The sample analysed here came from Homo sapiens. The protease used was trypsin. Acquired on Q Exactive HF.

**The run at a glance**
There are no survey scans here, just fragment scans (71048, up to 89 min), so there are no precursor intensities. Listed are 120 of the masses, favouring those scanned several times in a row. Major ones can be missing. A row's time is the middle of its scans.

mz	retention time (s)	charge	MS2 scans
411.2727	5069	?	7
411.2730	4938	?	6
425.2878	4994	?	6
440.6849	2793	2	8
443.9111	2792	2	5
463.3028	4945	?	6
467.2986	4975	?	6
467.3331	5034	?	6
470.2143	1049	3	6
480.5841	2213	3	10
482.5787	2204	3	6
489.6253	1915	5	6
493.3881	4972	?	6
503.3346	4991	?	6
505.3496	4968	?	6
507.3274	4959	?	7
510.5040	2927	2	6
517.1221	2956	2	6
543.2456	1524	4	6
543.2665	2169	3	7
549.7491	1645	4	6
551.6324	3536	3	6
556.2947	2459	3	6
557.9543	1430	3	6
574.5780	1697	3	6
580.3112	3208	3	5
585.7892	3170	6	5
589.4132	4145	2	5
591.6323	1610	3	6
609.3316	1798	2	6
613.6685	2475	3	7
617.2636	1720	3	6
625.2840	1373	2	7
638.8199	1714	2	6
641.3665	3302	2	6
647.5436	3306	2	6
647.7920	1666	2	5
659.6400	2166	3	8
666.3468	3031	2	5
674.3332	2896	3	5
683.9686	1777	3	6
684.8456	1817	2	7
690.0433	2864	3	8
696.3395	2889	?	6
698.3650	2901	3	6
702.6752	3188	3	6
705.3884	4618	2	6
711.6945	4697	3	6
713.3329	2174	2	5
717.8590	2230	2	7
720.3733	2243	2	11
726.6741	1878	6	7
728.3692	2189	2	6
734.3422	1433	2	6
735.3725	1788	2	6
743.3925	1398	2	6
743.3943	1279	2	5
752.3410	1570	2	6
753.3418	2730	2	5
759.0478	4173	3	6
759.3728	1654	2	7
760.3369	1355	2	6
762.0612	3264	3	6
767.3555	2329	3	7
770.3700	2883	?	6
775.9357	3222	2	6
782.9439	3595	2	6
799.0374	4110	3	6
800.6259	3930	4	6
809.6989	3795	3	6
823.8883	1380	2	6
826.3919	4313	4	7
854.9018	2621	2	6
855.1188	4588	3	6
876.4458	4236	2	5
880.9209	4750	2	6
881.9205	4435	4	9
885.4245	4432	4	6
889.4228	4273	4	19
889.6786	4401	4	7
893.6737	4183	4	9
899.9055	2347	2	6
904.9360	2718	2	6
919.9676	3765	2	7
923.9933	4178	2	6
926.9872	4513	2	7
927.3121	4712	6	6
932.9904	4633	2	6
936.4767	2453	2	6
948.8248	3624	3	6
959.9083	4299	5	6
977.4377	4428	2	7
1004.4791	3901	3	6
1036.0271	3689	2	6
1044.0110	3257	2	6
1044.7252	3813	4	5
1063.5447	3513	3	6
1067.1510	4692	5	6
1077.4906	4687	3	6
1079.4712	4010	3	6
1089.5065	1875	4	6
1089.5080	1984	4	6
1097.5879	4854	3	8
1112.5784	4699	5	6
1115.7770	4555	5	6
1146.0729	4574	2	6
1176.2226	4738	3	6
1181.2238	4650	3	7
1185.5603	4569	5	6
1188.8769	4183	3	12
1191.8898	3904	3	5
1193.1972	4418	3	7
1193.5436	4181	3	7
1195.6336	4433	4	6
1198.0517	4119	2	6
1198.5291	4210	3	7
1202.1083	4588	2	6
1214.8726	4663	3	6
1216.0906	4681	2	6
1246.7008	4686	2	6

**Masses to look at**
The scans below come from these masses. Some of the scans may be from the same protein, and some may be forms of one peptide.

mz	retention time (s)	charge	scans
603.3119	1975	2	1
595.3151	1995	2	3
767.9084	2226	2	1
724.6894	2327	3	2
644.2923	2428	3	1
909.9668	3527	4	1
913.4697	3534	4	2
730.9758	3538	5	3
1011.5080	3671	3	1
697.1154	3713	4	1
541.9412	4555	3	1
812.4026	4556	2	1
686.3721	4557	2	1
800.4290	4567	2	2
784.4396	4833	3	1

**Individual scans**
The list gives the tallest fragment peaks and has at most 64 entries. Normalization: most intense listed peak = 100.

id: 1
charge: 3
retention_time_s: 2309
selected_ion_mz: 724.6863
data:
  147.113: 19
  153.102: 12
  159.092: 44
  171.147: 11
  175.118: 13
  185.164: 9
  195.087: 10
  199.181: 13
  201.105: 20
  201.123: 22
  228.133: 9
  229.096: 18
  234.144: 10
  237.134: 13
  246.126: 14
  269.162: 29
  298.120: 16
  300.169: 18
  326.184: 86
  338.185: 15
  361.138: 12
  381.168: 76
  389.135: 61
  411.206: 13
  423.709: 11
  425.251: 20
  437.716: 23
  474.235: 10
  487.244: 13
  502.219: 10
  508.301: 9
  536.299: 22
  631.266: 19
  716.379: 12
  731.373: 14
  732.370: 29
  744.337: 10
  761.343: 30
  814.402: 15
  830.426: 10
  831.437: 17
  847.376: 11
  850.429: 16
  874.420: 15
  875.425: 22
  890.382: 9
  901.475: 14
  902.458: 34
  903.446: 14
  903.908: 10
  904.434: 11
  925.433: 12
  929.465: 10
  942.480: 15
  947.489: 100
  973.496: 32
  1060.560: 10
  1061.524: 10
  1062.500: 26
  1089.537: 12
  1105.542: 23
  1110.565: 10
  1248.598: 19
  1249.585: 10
Fragment annotation: y1 147.113 | y2 234.144 | y9 973.496 | y9^2+ 487.244 | y10 1110.565 | b9 1062.500 | y3-H2O^2+ 159.092
Call: LKGEMM(ox)DLQHGSLFFSTSK
How sure: very low
Also possible: LKGEM(ox)MDLQHGSLFFSTSK - very low
The doubt is over which residue is modified.
Protein: L-lactate dehydrogenase C chain (LDHC, P07864), if the peptide is right

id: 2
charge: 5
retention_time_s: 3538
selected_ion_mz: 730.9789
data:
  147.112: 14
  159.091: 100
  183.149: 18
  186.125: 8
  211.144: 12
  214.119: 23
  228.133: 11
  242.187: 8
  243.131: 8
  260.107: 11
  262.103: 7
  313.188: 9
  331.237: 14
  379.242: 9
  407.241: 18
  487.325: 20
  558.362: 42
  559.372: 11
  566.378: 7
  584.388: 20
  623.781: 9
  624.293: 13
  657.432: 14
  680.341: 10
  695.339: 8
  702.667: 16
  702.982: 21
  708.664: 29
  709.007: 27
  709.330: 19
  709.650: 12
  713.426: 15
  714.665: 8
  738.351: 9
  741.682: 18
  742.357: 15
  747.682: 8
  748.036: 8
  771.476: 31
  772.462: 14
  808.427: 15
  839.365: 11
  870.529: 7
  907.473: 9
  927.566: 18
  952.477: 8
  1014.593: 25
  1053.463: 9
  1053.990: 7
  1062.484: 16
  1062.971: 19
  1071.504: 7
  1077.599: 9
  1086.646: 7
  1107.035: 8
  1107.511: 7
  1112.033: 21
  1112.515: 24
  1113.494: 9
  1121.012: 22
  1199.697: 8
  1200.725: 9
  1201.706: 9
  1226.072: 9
Fragment annotation: y1 147.112 | y3 331.237 | y5 487.325 | y6 558.362 | y7 657.432 | y8 771.476 | y9 870.529 | y10 927.566 | y11 1014.593 | b4 407.241 | b11^2+ 623.781 | b12^2+ 680.341 | b20^2+ 1071.504 | b20^3+ 714.665 | b21^2+ 1121.012 | b21^3+ 747.682 | b20-H2O^2+ 1062.484 | b21-H2O^2+ 1112.033 | a3 242.187 | internal-PL-CO 183.149 | internal-VN-CO 186.125 | internal-PL 211.144 | internal-VN 214.119 | internal-VAG 228.133 | internal-VNV 313.188 | immonium W 159.091
Call: LGVHPTSC(pam)HGWIIGEHGDSSVPLWSGVNVAGVALK
How sure: very low
Also possible: nothing close
Protein: L-lactate dehydrogenase C chain (LDHC, P07864), if the peptide is right

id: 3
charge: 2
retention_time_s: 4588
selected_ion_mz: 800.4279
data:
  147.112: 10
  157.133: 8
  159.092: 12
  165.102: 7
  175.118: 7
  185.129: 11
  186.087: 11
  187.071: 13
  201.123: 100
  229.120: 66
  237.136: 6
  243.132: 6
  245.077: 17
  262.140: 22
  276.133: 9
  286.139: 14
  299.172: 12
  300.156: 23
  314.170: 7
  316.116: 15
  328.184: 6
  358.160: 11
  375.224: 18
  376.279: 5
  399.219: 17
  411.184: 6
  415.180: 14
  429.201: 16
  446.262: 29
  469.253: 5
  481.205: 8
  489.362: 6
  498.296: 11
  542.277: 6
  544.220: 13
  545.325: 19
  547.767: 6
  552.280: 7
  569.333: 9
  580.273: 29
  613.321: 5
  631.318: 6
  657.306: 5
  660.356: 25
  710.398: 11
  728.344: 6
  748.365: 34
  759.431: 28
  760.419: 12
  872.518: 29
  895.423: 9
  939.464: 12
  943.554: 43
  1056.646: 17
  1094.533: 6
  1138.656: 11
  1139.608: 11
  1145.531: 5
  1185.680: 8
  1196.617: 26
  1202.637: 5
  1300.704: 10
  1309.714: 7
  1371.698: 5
Fragment annotation: y1 147.112 | y2 262.140 | y3 375.224 | y4 446.262 | y5 545.325 | y6 660.356 | y7 759.431 | y8 872.518 | y9 943.554 | y10 1056.646 | y11 1185.680 | y12 1300.704 | b2 229.120 | b3 300.156 | b4 415.180 | b5 544.220 | b6 657.306 | b7 728.344 | a2 201.123 | internal-LA-CO 157.133 | internal-LA 185.129 | internal-AD 187.071 | internal-EL 243.132 | internal-DE 245.077 | internal-DVA 286.139 | internal-ELA 314.170 | internal-ADE 316.116 | internal-LVD 328.184 | internal-DEL 358.160 | internal-LADE 429.201
Call: DLADELALVDVALDK
How sure: high
Also possible: nothing close
Protein: L-lactate dehydrogenase C chain (LDHC, P07864)

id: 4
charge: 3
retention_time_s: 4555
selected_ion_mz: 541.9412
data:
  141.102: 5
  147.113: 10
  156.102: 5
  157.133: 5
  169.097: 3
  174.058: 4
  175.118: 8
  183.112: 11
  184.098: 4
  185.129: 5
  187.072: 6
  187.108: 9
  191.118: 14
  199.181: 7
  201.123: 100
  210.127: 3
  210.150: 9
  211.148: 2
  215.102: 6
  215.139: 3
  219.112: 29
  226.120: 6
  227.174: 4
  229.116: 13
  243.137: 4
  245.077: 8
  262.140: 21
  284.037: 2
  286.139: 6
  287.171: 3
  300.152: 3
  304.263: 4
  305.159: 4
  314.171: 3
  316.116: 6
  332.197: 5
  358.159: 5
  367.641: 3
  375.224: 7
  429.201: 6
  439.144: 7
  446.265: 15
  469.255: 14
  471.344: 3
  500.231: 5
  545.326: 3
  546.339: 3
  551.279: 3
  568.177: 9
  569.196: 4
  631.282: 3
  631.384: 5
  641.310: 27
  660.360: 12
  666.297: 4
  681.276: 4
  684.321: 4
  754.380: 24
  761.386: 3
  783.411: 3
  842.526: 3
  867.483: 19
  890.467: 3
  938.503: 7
Relative to scan 3, this peptide measures about 23.96 Da heavier. Shared peaks include scan 3's b2, b3, y1, y2, y3, y4, y5 and y6. Shifted by that mass: scan 3's b4 to 439.144, b5 to 568.177, b6 to 681.276.
Fragment annotation: y1 147.113 | y2 262.140 | y3 375.224 | y4 446.265 | y5 545.326 | y6 660.360 | b2 229.116 | b3 300.152 | b4 439.144 | b5 568.177 | b6 681.276 | a2 201.123 | internal-DVA 286.139 | internal-ELA 314.171
Call: DLADELALVDVALDK, carrying an aluminium ion in place of three protons (+23.958 Da) at an undetermined site
How sure: fairly high
Also possible: nothing close
Protein: L-lactate dehydrogenase C chain (LDHC, P07864)

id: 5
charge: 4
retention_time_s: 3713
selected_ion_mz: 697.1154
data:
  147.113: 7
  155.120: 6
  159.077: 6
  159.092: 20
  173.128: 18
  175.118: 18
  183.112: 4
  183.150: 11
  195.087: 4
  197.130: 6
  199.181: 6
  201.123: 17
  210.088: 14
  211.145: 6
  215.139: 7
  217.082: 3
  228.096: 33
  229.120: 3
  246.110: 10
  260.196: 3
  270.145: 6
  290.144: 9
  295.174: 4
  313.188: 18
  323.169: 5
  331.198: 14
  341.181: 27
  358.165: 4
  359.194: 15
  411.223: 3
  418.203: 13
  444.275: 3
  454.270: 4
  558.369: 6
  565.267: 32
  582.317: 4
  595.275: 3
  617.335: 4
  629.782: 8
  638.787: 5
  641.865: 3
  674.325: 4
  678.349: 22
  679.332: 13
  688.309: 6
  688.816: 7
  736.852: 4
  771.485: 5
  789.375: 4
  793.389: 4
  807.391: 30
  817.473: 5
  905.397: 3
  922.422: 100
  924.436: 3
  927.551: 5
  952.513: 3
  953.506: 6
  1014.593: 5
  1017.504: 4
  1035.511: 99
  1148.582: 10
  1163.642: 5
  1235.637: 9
Fragment annotation: y1 147.113 | y2 260.196 | y6 558.369 | y8 771.485 | y10 927.551 | y11 1014.593 | b2 195.087 | b7 793.389 | b11^2+ 595.275 | b12^2+ 638.787 | b14^2+ 736.852 | b12-H2O^2+ 629.782 | immonium W 159.092
Call: HGWIIGEHGDSSVPLWSGVNVAGVALK
How sure: fairly high
Also possible: nothing close
Protein: L-lactate dehydrogenase C chain (LDHC, P07864)

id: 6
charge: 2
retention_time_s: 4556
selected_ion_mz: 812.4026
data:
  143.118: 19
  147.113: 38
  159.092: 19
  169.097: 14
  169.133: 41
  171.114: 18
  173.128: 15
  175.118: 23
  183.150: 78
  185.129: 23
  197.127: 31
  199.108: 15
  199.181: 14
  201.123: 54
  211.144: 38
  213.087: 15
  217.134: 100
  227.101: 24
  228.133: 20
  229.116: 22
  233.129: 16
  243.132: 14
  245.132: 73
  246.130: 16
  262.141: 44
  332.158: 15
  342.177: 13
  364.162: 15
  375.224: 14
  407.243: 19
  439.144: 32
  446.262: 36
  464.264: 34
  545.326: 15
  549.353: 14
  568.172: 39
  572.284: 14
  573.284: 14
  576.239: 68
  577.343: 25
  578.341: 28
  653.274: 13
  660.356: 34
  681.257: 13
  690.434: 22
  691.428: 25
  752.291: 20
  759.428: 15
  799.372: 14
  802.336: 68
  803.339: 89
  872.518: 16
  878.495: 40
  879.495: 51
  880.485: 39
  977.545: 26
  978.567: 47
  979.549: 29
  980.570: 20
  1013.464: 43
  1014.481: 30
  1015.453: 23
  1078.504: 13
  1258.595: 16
Same neutral mass as scan 4, at another charge and at about the same time. Recurring here: that scan's b2, b4, y1, y2, y3, y4, y5 and y6.
Fragment annotation: y1 147.113 | y2 262.141 | y3 375.224 | y4 446.262 | y5 545.326 | y6 660.356 | y7 759.428 | y8 872.518 | b2 229.116 | b4 439.144 | b6 681.257 | b7 752.291 | a2 201.123 | a6 653.274
Call: DLADELALVDVALDK + an aluminium ion in place of three protons (+23.958 Da) (site open)
How sure: fairly high
Also possible: nothing close
Protein: L-lactate dehydrogenase C chain (LDHC, P07864)

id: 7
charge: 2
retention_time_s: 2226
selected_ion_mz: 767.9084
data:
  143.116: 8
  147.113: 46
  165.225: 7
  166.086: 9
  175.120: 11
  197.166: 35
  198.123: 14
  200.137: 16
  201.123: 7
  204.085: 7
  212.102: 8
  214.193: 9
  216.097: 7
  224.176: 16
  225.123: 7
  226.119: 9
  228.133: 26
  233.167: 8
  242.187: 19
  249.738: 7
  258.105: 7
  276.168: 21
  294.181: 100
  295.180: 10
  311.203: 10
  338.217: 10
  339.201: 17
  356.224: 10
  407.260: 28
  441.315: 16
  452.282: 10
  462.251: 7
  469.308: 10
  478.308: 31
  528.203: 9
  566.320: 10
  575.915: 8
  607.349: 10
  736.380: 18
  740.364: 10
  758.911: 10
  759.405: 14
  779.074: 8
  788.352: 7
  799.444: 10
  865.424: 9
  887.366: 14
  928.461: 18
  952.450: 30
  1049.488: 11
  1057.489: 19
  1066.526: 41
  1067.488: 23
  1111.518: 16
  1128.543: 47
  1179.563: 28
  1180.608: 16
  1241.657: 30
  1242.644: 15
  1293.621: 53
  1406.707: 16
Fragment annotation: y1 147.113 | y2 294.181 | y3 407.260 | y4 478.308 | y5 607.349 | y6 736.380 | y7 865.424 | y8 952.450 | y9 1066.526 | y10 1179.563 | y11 1293.621 | y12 1406.707 | b2 242.187 | b3 356.224 | b4 469.308 | b7 799.444 | b8 928.461 | b9 1057.489 | b10 1128.543 | b11 1241.657 | y2-H2O 276.168 | y9-NH3 1049.488 | b2-H2O 224.176 | b3-H2O 338.217 | b3-NH3 339.201 | b4-NH3 452.282 | b5-NH3 566.320 | b10-NH3 1111.518 | a2 214.193 | a4 441.315 | precursor-H2O^2+ 758.911 | precursor-NH3^2+ 759.405 | internal-IN-CO 200.137 | internal-IN 228.133
Call: KINLNSEEEALFK
How sure: high
Also possible: nothing close
Protein: L-lactate dehydrogenase C chain (LDHC, P07864)

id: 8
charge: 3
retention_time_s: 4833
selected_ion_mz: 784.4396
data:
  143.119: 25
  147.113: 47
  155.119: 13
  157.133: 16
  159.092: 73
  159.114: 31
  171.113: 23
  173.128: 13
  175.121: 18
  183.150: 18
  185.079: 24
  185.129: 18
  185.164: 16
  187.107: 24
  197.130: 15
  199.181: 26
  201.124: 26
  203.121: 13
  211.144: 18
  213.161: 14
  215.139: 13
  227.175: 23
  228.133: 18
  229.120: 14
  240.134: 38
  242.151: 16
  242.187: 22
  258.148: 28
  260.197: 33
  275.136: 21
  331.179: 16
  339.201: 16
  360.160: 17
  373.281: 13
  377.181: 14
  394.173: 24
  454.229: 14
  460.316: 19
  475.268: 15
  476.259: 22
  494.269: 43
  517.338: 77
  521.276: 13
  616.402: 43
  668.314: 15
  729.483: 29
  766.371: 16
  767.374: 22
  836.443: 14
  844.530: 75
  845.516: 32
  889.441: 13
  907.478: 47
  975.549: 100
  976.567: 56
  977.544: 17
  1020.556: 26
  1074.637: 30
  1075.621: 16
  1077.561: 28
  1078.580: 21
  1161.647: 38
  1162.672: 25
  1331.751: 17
Fragment annotation: y1 147.113 | y2 260.197 | y3 373.281 | y4 460.316 | y5 517.338 | y6 616.402 | y7 729.483 | y8 844.530 | y9 975.549 | y10 1074.637 | y11 1161.647 | y13 1331.751 | b2 242.187 | b7 836.443 | b8 907.478 | b8^2+ 454.229 | b9 1020.556 | b10 1077.561 | b8-H2O 889.441 | internal-IG-CO 143.119 | internal-AI-CO 157.133 | internal-SV-CO 159.114 | internal-IG 171.113 | internal-LS-CO 173.128 | internal-AI 185.129 | internal-LV-CO 185.164 | internal-SV 187.107 | internal-IL-CO 199.181 | internal-LS 201.124 | internal-LV 213.161 | internal-IL 227.175 | internal-DL 229.120 | internal-AIG 242.151 | internal-MDL 360.160 | immonium W 159.092
Call: LKGYTSWAIGLSVMDLVGSILK
How sure: high
Also possible: nothing close
Protein: L-lactate dehydrogenase C chain (LDHC, P07864)

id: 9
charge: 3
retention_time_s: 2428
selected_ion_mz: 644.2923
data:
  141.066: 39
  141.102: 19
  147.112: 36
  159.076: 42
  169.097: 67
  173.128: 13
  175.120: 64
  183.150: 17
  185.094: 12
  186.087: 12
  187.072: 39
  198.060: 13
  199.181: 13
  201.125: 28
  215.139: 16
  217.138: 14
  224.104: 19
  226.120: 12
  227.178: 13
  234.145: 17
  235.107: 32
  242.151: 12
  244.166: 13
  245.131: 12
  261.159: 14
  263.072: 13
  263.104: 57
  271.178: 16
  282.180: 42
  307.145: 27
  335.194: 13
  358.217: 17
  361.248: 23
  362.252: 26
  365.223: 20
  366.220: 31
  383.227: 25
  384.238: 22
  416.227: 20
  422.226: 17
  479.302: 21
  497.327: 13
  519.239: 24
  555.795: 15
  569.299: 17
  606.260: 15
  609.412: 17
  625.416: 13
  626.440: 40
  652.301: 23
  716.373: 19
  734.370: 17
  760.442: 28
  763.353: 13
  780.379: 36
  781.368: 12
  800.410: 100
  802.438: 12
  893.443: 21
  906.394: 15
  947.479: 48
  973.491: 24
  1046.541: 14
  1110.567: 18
Fragment annotation: y1 147.112 | y2 234.145 | y3 335.194 | y4 422.226 | y5 569.299 | y6 716.373 | y9 973.491 | y10 1110.567 | b2 187.072 | a2 159.076
Call: GEMM(ox)DLQHGSLFFSTSK
How sure: medium
Also possible: GEM(ox)MDLQHGSLFFSTSK - very low
The doubt is over which residue is modified.
Protein: L-lactate dehydrogenase C chain (LDHC, P07864)

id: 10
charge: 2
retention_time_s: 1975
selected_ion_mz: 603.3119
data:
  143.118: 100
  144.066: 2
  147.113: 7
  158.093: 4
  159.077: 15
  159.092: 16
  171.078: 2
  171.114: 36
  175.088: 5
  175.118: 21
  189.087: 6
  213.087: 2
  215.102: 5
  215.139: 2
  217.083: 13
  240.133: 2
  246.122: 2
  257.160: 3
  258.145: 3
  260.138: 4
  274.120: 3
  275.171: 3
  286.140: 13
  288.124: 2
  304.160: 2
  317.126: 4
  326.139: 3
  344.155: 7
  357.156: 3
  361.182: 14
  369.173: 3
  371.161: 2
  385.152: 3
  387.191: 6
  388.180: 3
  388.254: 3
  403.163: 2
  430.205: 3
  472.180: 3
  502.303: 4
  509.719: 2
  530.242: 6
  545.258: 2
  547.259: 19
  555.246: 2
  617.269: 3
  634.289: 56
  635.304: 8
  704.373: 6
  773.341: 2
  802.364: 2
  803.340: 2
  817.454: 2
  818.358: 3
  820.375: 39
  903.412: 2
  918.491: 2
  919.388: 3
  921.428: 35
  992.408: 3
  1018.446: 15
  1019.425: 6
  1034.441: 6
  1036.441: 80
Fragment annotation: y1 147.113 | y2 275.171 | y3 388.254 | y4 502.303 | y5 704.373 | y6 817.454 | y7 918.491 | b2 159.077 | b3 288.124 | b7 818.358 | y2-H2O 257.160 | y2-NH3 258.145 | b4-H2O 371.161 | immonium W 159.092
Call: SAETLW(ox)NIQK
How sure: low
Also possible: nothing close
Protein: L-lactate dehydrogenase C chain (LDHC, P07864), if the peptide is right

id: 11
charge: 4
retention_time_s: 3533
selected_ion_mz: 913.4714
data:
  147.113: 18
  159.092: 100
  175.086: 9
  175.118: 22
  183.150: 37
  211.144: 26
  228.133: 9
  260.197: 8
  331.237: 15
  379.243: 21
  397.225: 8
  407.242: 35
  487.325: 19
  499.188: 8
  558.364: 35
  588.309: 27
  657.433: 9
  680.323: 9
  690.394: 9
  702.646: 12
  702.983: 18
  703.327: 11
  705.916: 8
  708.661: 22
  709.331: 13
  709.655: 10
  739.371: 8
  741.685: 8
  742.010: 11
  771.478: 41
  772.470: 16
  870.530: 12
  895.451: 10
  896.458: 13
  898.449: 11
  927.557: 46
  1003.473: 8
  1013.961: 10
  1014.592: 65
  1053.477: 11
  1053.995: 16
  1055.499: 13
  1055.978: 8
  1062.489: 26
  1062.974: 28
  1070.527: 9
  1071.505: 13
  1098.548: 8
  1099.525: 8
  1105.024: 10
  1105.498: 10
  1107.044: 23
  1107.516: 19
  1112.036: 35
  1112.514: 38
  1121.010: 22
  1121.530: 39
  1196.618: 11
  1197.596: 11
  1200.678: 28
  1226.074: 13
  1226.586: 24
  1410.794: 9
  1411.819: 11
Against scan 5, this peptide measures about 865.42 Da heavier. Shared peaks include that scan's y1, y2, y6, y8, y10 and y11. Shifted by that mass, divided by the ion's charge: that scan's b12^2+ to 1071.505 (b20^2+ here).
Fragment annotation: y1 147.113 | y2 260.197 | y3 331.237 | y5 487.325 | y6 558.364 | y7 657.433 | y8 771.478 | y9 870.530 | y10 927.557 | y11 1014.592 | y12 1200.678 | y14 1410.794 | y14^2+ 705.916 | b4 407.242 | b9 1003.473 | b12^2+ 680.323 | b16^2+ 898.449 | b20^2+ 1071.505 | b21^2+ 1121.010 | b23^2+ 1226.074 | b30^3+ 1055.499 | b20-H2O^2+ 1062.489 | b21-H2O^2+ 1112.036 | a4 379.243 | internal-PL-CO 183.150 | internal-PL 211.144 | internal-VAG 228.133 | internal-PLW 397.225 | immonium W 159.092 | b23^2+ M+1 1226.586
Call: LGVHPTSC(pam)HGWIIGEHGDSSVPLWSGVNVAGVALK
How sure: medium
Also possible: nothing close
Protein: L-lactate dehydrogenase C chain (LDHC, P07864), if the peptide is right

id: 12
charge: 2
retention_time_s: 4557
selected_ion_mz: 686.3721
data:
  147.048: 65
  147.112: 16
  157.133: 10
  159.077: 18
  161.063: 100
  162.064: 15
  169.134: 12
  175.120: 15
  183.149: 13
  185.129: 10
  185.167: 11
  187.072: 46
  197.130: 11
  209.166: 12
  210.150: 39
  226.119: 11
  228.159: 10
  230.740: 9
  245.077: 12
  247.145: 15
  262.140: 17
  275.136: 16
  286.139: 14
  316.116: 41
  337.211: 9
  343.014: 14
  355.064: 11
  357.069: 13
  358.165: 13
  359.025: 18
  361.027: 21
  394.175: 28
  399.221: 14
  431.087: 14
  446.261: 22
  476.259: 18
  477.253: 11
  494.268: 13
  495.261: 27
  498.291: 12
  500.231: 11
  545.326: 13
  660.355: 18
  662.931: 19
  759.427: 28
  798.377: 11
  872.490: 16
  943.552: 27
Compared with scan 3, the neutral mass is about 228.11 Da lighter. Recurring here: scan 3's y1, y2, y4, y5, y6, y7 and y9. Moved by the same mass: that scan's b4 to 187.072 (b2 here), b5 to 316.116 (b3 here), b7 to 500.231 (b5 here).
Fragment annotation: y1 147.112 | y2 262.140 | y4 446.261 | y5 545.326 | y6 660.355 | y7 759.427 | y9 943.552 | b2 187.072 | b3 316.116 | b5 500.231 | a2 159.077 | internal-DVA 286.139 | internal-ALVD 399.221
Call: ADELALVDVALDK
How sure: high
Also possible: nothing close
Protein: L-lactate dehydrogenase C chain (LDHC, P07864)

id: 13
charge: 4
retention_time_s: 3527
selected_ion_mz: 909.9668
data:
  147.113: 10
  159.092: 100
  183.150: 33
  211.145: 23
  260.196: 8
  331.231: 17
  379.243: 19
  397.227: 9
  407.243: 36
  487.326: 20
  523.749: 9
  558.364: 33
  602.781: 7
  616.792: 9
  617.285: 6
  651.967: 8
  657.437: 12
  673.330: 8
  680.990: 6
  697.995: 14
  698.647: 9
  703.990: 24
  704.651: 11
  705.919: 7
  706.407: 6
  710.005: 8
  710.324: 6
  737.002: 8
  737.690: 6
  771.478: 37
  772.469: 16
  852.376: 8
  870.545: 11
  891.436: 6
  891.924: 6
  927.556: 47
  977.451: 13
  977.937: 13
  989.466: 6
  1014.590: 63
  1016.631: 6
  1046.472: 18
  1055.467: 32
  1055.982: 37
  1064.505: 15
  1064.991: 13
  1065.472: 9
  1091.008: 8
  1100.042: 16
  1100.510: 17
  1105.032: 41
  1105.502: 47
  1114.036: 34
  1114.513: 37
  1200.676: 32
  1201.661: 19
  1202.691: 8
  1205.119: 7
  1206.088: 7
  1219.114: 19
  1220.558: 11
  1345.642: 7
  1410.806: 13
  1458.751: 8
Compared with scan 5, the neutral mass is about 851.41 Da heavier. Shared peaks include scan 5's y1, y2, y6, y8, y10 and y11. Shifted by that mass, divided by the ion's charge: that scan's b2 to 1046.472 (b10 here), b12^2+ to 1064.505 (b20^2+ here).
Fragment annotation: y1 147.113 | y2 260.196 | y3 331.231 | y5 487.326 | y6 558.364 | y7 657.437 | y8 771.478 | y9 870.545 | y10 927.556 | y11 1014.590 | y12 1200.676 | y14 1410.806 | y14^2+ 705.919 | b4 407.243 | b9 989.466 | b10 1046.472 | b10^2+ 523.749 | b11^2+ 616.792 | b12 1345.642 | b12^2+ 673.330 | b13 1458.751 | b16^2+ 891.436 | b18^2+ 977.451 | b18^3+ 651.967 | b19^3+ 680.990 | b20^2+ 1064.505 | b20^3+ 710.005 | b21^2+ 1114.036 | b23^2+ 1219.114 | b20-H2O^2+ 1055.467 | b21-H2O^2+ 1105.032 | internal-PL-CO 183.150 | internal-PL 211.145 | internal-PLW 397.227 | immonium W 159.092
Call: LGVHPTSC(cam)HGWIIGEHGDSSVPLWSGVNVAGVALK
How sure: high
Also possible: nothing close
Protein: L-lactate dehydrogenase C chain (LDHC, P07864)

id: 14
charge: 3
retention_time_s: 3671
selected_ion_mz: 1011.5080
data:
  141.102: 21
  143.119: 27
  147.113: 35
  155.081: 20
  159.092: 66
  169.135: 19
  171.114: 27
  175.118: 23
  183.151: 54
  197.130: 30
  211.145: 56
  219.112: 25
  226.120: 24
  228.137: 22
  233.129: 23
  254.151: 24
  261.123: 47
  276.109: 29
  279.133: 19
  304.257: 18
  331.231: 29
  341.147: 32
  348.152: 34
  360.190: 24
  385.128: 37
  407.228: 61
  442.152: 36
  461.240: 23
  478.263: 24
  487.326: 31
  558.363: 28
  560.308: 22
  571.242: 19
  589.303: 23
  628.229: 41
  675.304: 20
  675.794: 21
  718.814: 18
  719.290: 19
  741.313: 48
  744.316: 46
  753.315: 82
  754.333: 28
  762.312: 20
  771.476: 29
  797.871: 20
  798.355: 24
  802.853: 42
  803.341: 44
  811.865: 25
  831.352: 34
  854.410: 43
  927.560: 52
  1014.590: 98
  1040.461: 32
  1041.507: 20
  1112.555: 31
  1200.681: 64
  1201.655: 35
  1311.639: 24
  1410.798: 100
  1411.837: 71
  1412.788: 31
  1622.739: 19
Against scan 5, the neutral mass is about 247.07 Da heavier. The peaks in common include that scan's y1, y6, y8, y10 and y11. Shifted by that mass, divided by the ion's charge: scan 5's b2 to 442.152 (b4 here), b7 to 1040.461 (b9 here), b11^2+ to 718.814 (b13^2+ here), b12^2+ to 762.312 (b14^2+ here).
Fragment annotation: y1 147.113 | y3 331.231 | y5 487.326 | y6 558.363 | y8 771.476 | y10 927.560 | y11 1014.590 | y12 1200.681 | y14 1410.798 | b3 385.128 | b4 442.152 | b5 628.229 | b6 741.313 | b7 854.410 | b9 1040.461 | b13^2+ 718.814 | b14^2+ 762.312 | b15^2+ 811.865 | b14-H2O^2+ 753.315 | b15-H2O^2+ 802.853 | internal-IG-CO 143.119 | internal-VP-CO 169.135 | internal-IG 171.114 | internal-PL-CO 183.151 | internal-VP 197.130 | internal-PL 211.145 | immonium W 159.092
Call: SC(cam)HGWIIGEHGDSSVPLWSGVNVAGVALK
How sure: high
Also possible: nothing close
Protein: L-lactate dehydrogenase C chain (LDHC, P07864)

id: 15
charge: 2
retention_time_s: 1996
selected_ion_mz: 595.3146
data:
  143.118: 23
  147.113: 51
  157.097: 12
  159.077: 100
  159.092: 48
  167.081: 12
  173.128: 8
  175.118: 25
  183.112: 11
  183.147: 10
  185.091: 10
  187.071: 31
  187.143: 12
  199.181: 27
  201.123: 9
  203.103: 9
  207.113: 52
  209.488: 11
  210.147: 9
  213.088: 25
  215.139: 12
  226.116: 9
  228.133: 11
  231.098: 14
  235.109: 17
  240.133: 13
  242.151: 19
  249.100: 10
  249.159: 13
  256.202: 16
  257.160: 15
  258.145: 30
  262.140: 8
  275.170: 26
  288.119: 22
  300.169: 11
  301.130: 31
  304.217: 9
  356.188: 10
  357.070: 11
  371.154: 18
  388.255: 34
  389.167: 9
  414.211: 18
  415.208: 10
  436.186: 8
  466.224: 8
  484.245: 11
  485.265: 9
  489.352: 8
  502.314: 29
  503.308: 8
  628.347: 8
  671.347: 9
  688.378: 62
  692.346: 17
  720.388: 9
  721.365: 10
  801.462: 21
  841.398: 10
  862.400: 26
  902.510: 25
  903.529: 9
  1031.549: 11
Fragment annotation: y1 147.113 | y2 275.170 | y3 388.255 | y5 688.378 | y6 801.462 | y7 902.510 | y8 1031.549 | b2 159.077 | b3 288.119 | b4 389.167 | y2-H2O 257.160 | y2-NH3 258.145 | y5-NH3 671.347 | b4-H2O 371.154 | b5-H2O 484.245 | internal-TL-CO 187.143 | internal-ET-CO 203.103 | internal-ET-H2O 213.088 | internal-TL 215.139 | internal-NI 228.133 | internal-ET 231.098 | internal-IQ 242.151 | internal-LW 300.169 | internal-WN 301.130 | internal-LWN 414.211 | immonium W 159.092
Call: SAETLWNIQK
How sure: high
Also possible: nothing close
Protein: L-lactate dehydrogenase C chain (LDHC, P07864)

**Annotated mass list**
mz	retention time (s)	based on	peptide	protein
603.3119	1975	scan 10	SAETLW(ox)NIQK (only a guess)	LDHC, if the peptide is right
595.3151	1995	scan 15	SAETLWNIQK	LDHC
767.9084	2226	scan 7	KINLNSEEEALFK	LDHC
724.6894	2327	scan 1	LKGEMM(ox)DLQHGSLFFSTSK (only a guess)	LDHC, if the peptide is right
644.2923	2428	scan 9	GEMM(ox)DLQHGSLFFSTSK (site uncertain)	LDHC
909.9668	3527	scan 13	LGVHPTSC(cam)HGWIIGEHGDSSVPLWSGVNVAGVALK	LDHC
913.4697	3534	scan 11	LGVHPTSC(pam)HGWIIGEHGDSSVPLWSGVNVAGVALK (uncertain)	LDHC, if the peptide is right
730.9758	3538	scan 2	LGVHPTSC(pam)HGWIIGEHGDSSVPLWSGVNVAGVALK (only a guess)	LDHC, if the peptide is right
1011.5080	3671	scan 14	SC(cam)HGWIIGEHGDSSVPLWSGVNVAGVALK	LDHC
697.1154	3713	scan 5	HGWIIGEHGDSSVPLWSGVNVAGVALK	LDHC
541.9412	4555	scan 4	DLADELALVDVALDK, carrying an aluminium ion in place of three protons (+23.958 Da) at an undetermined site	LDHC
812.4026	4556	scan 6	DLADELALVDVALDK with an aluminium ion in place of three protons (+23.958 Da); the site is not settled	LDHC
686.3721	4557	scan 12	ADELALVDVALDK	LDHC
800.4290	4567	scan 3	DLADELALVDVALDK	LDHC
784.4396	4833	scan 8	LKGYTSWAIGLSVMDLVGSILK	LDHC

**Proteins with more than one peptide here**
- Scans 3, 4, 5, 6, 7, 8, 9, 12, 13, 14 and 15: 9 peptides of L-lactate dehydrogenase C chain (LDHC, P07864). These scans cover residues 43-57, 60-76, 178-212, 244-265, 305-317 and 319-328 of its 332 residues. Scans 1, 2, 10 and 11 may belong here too.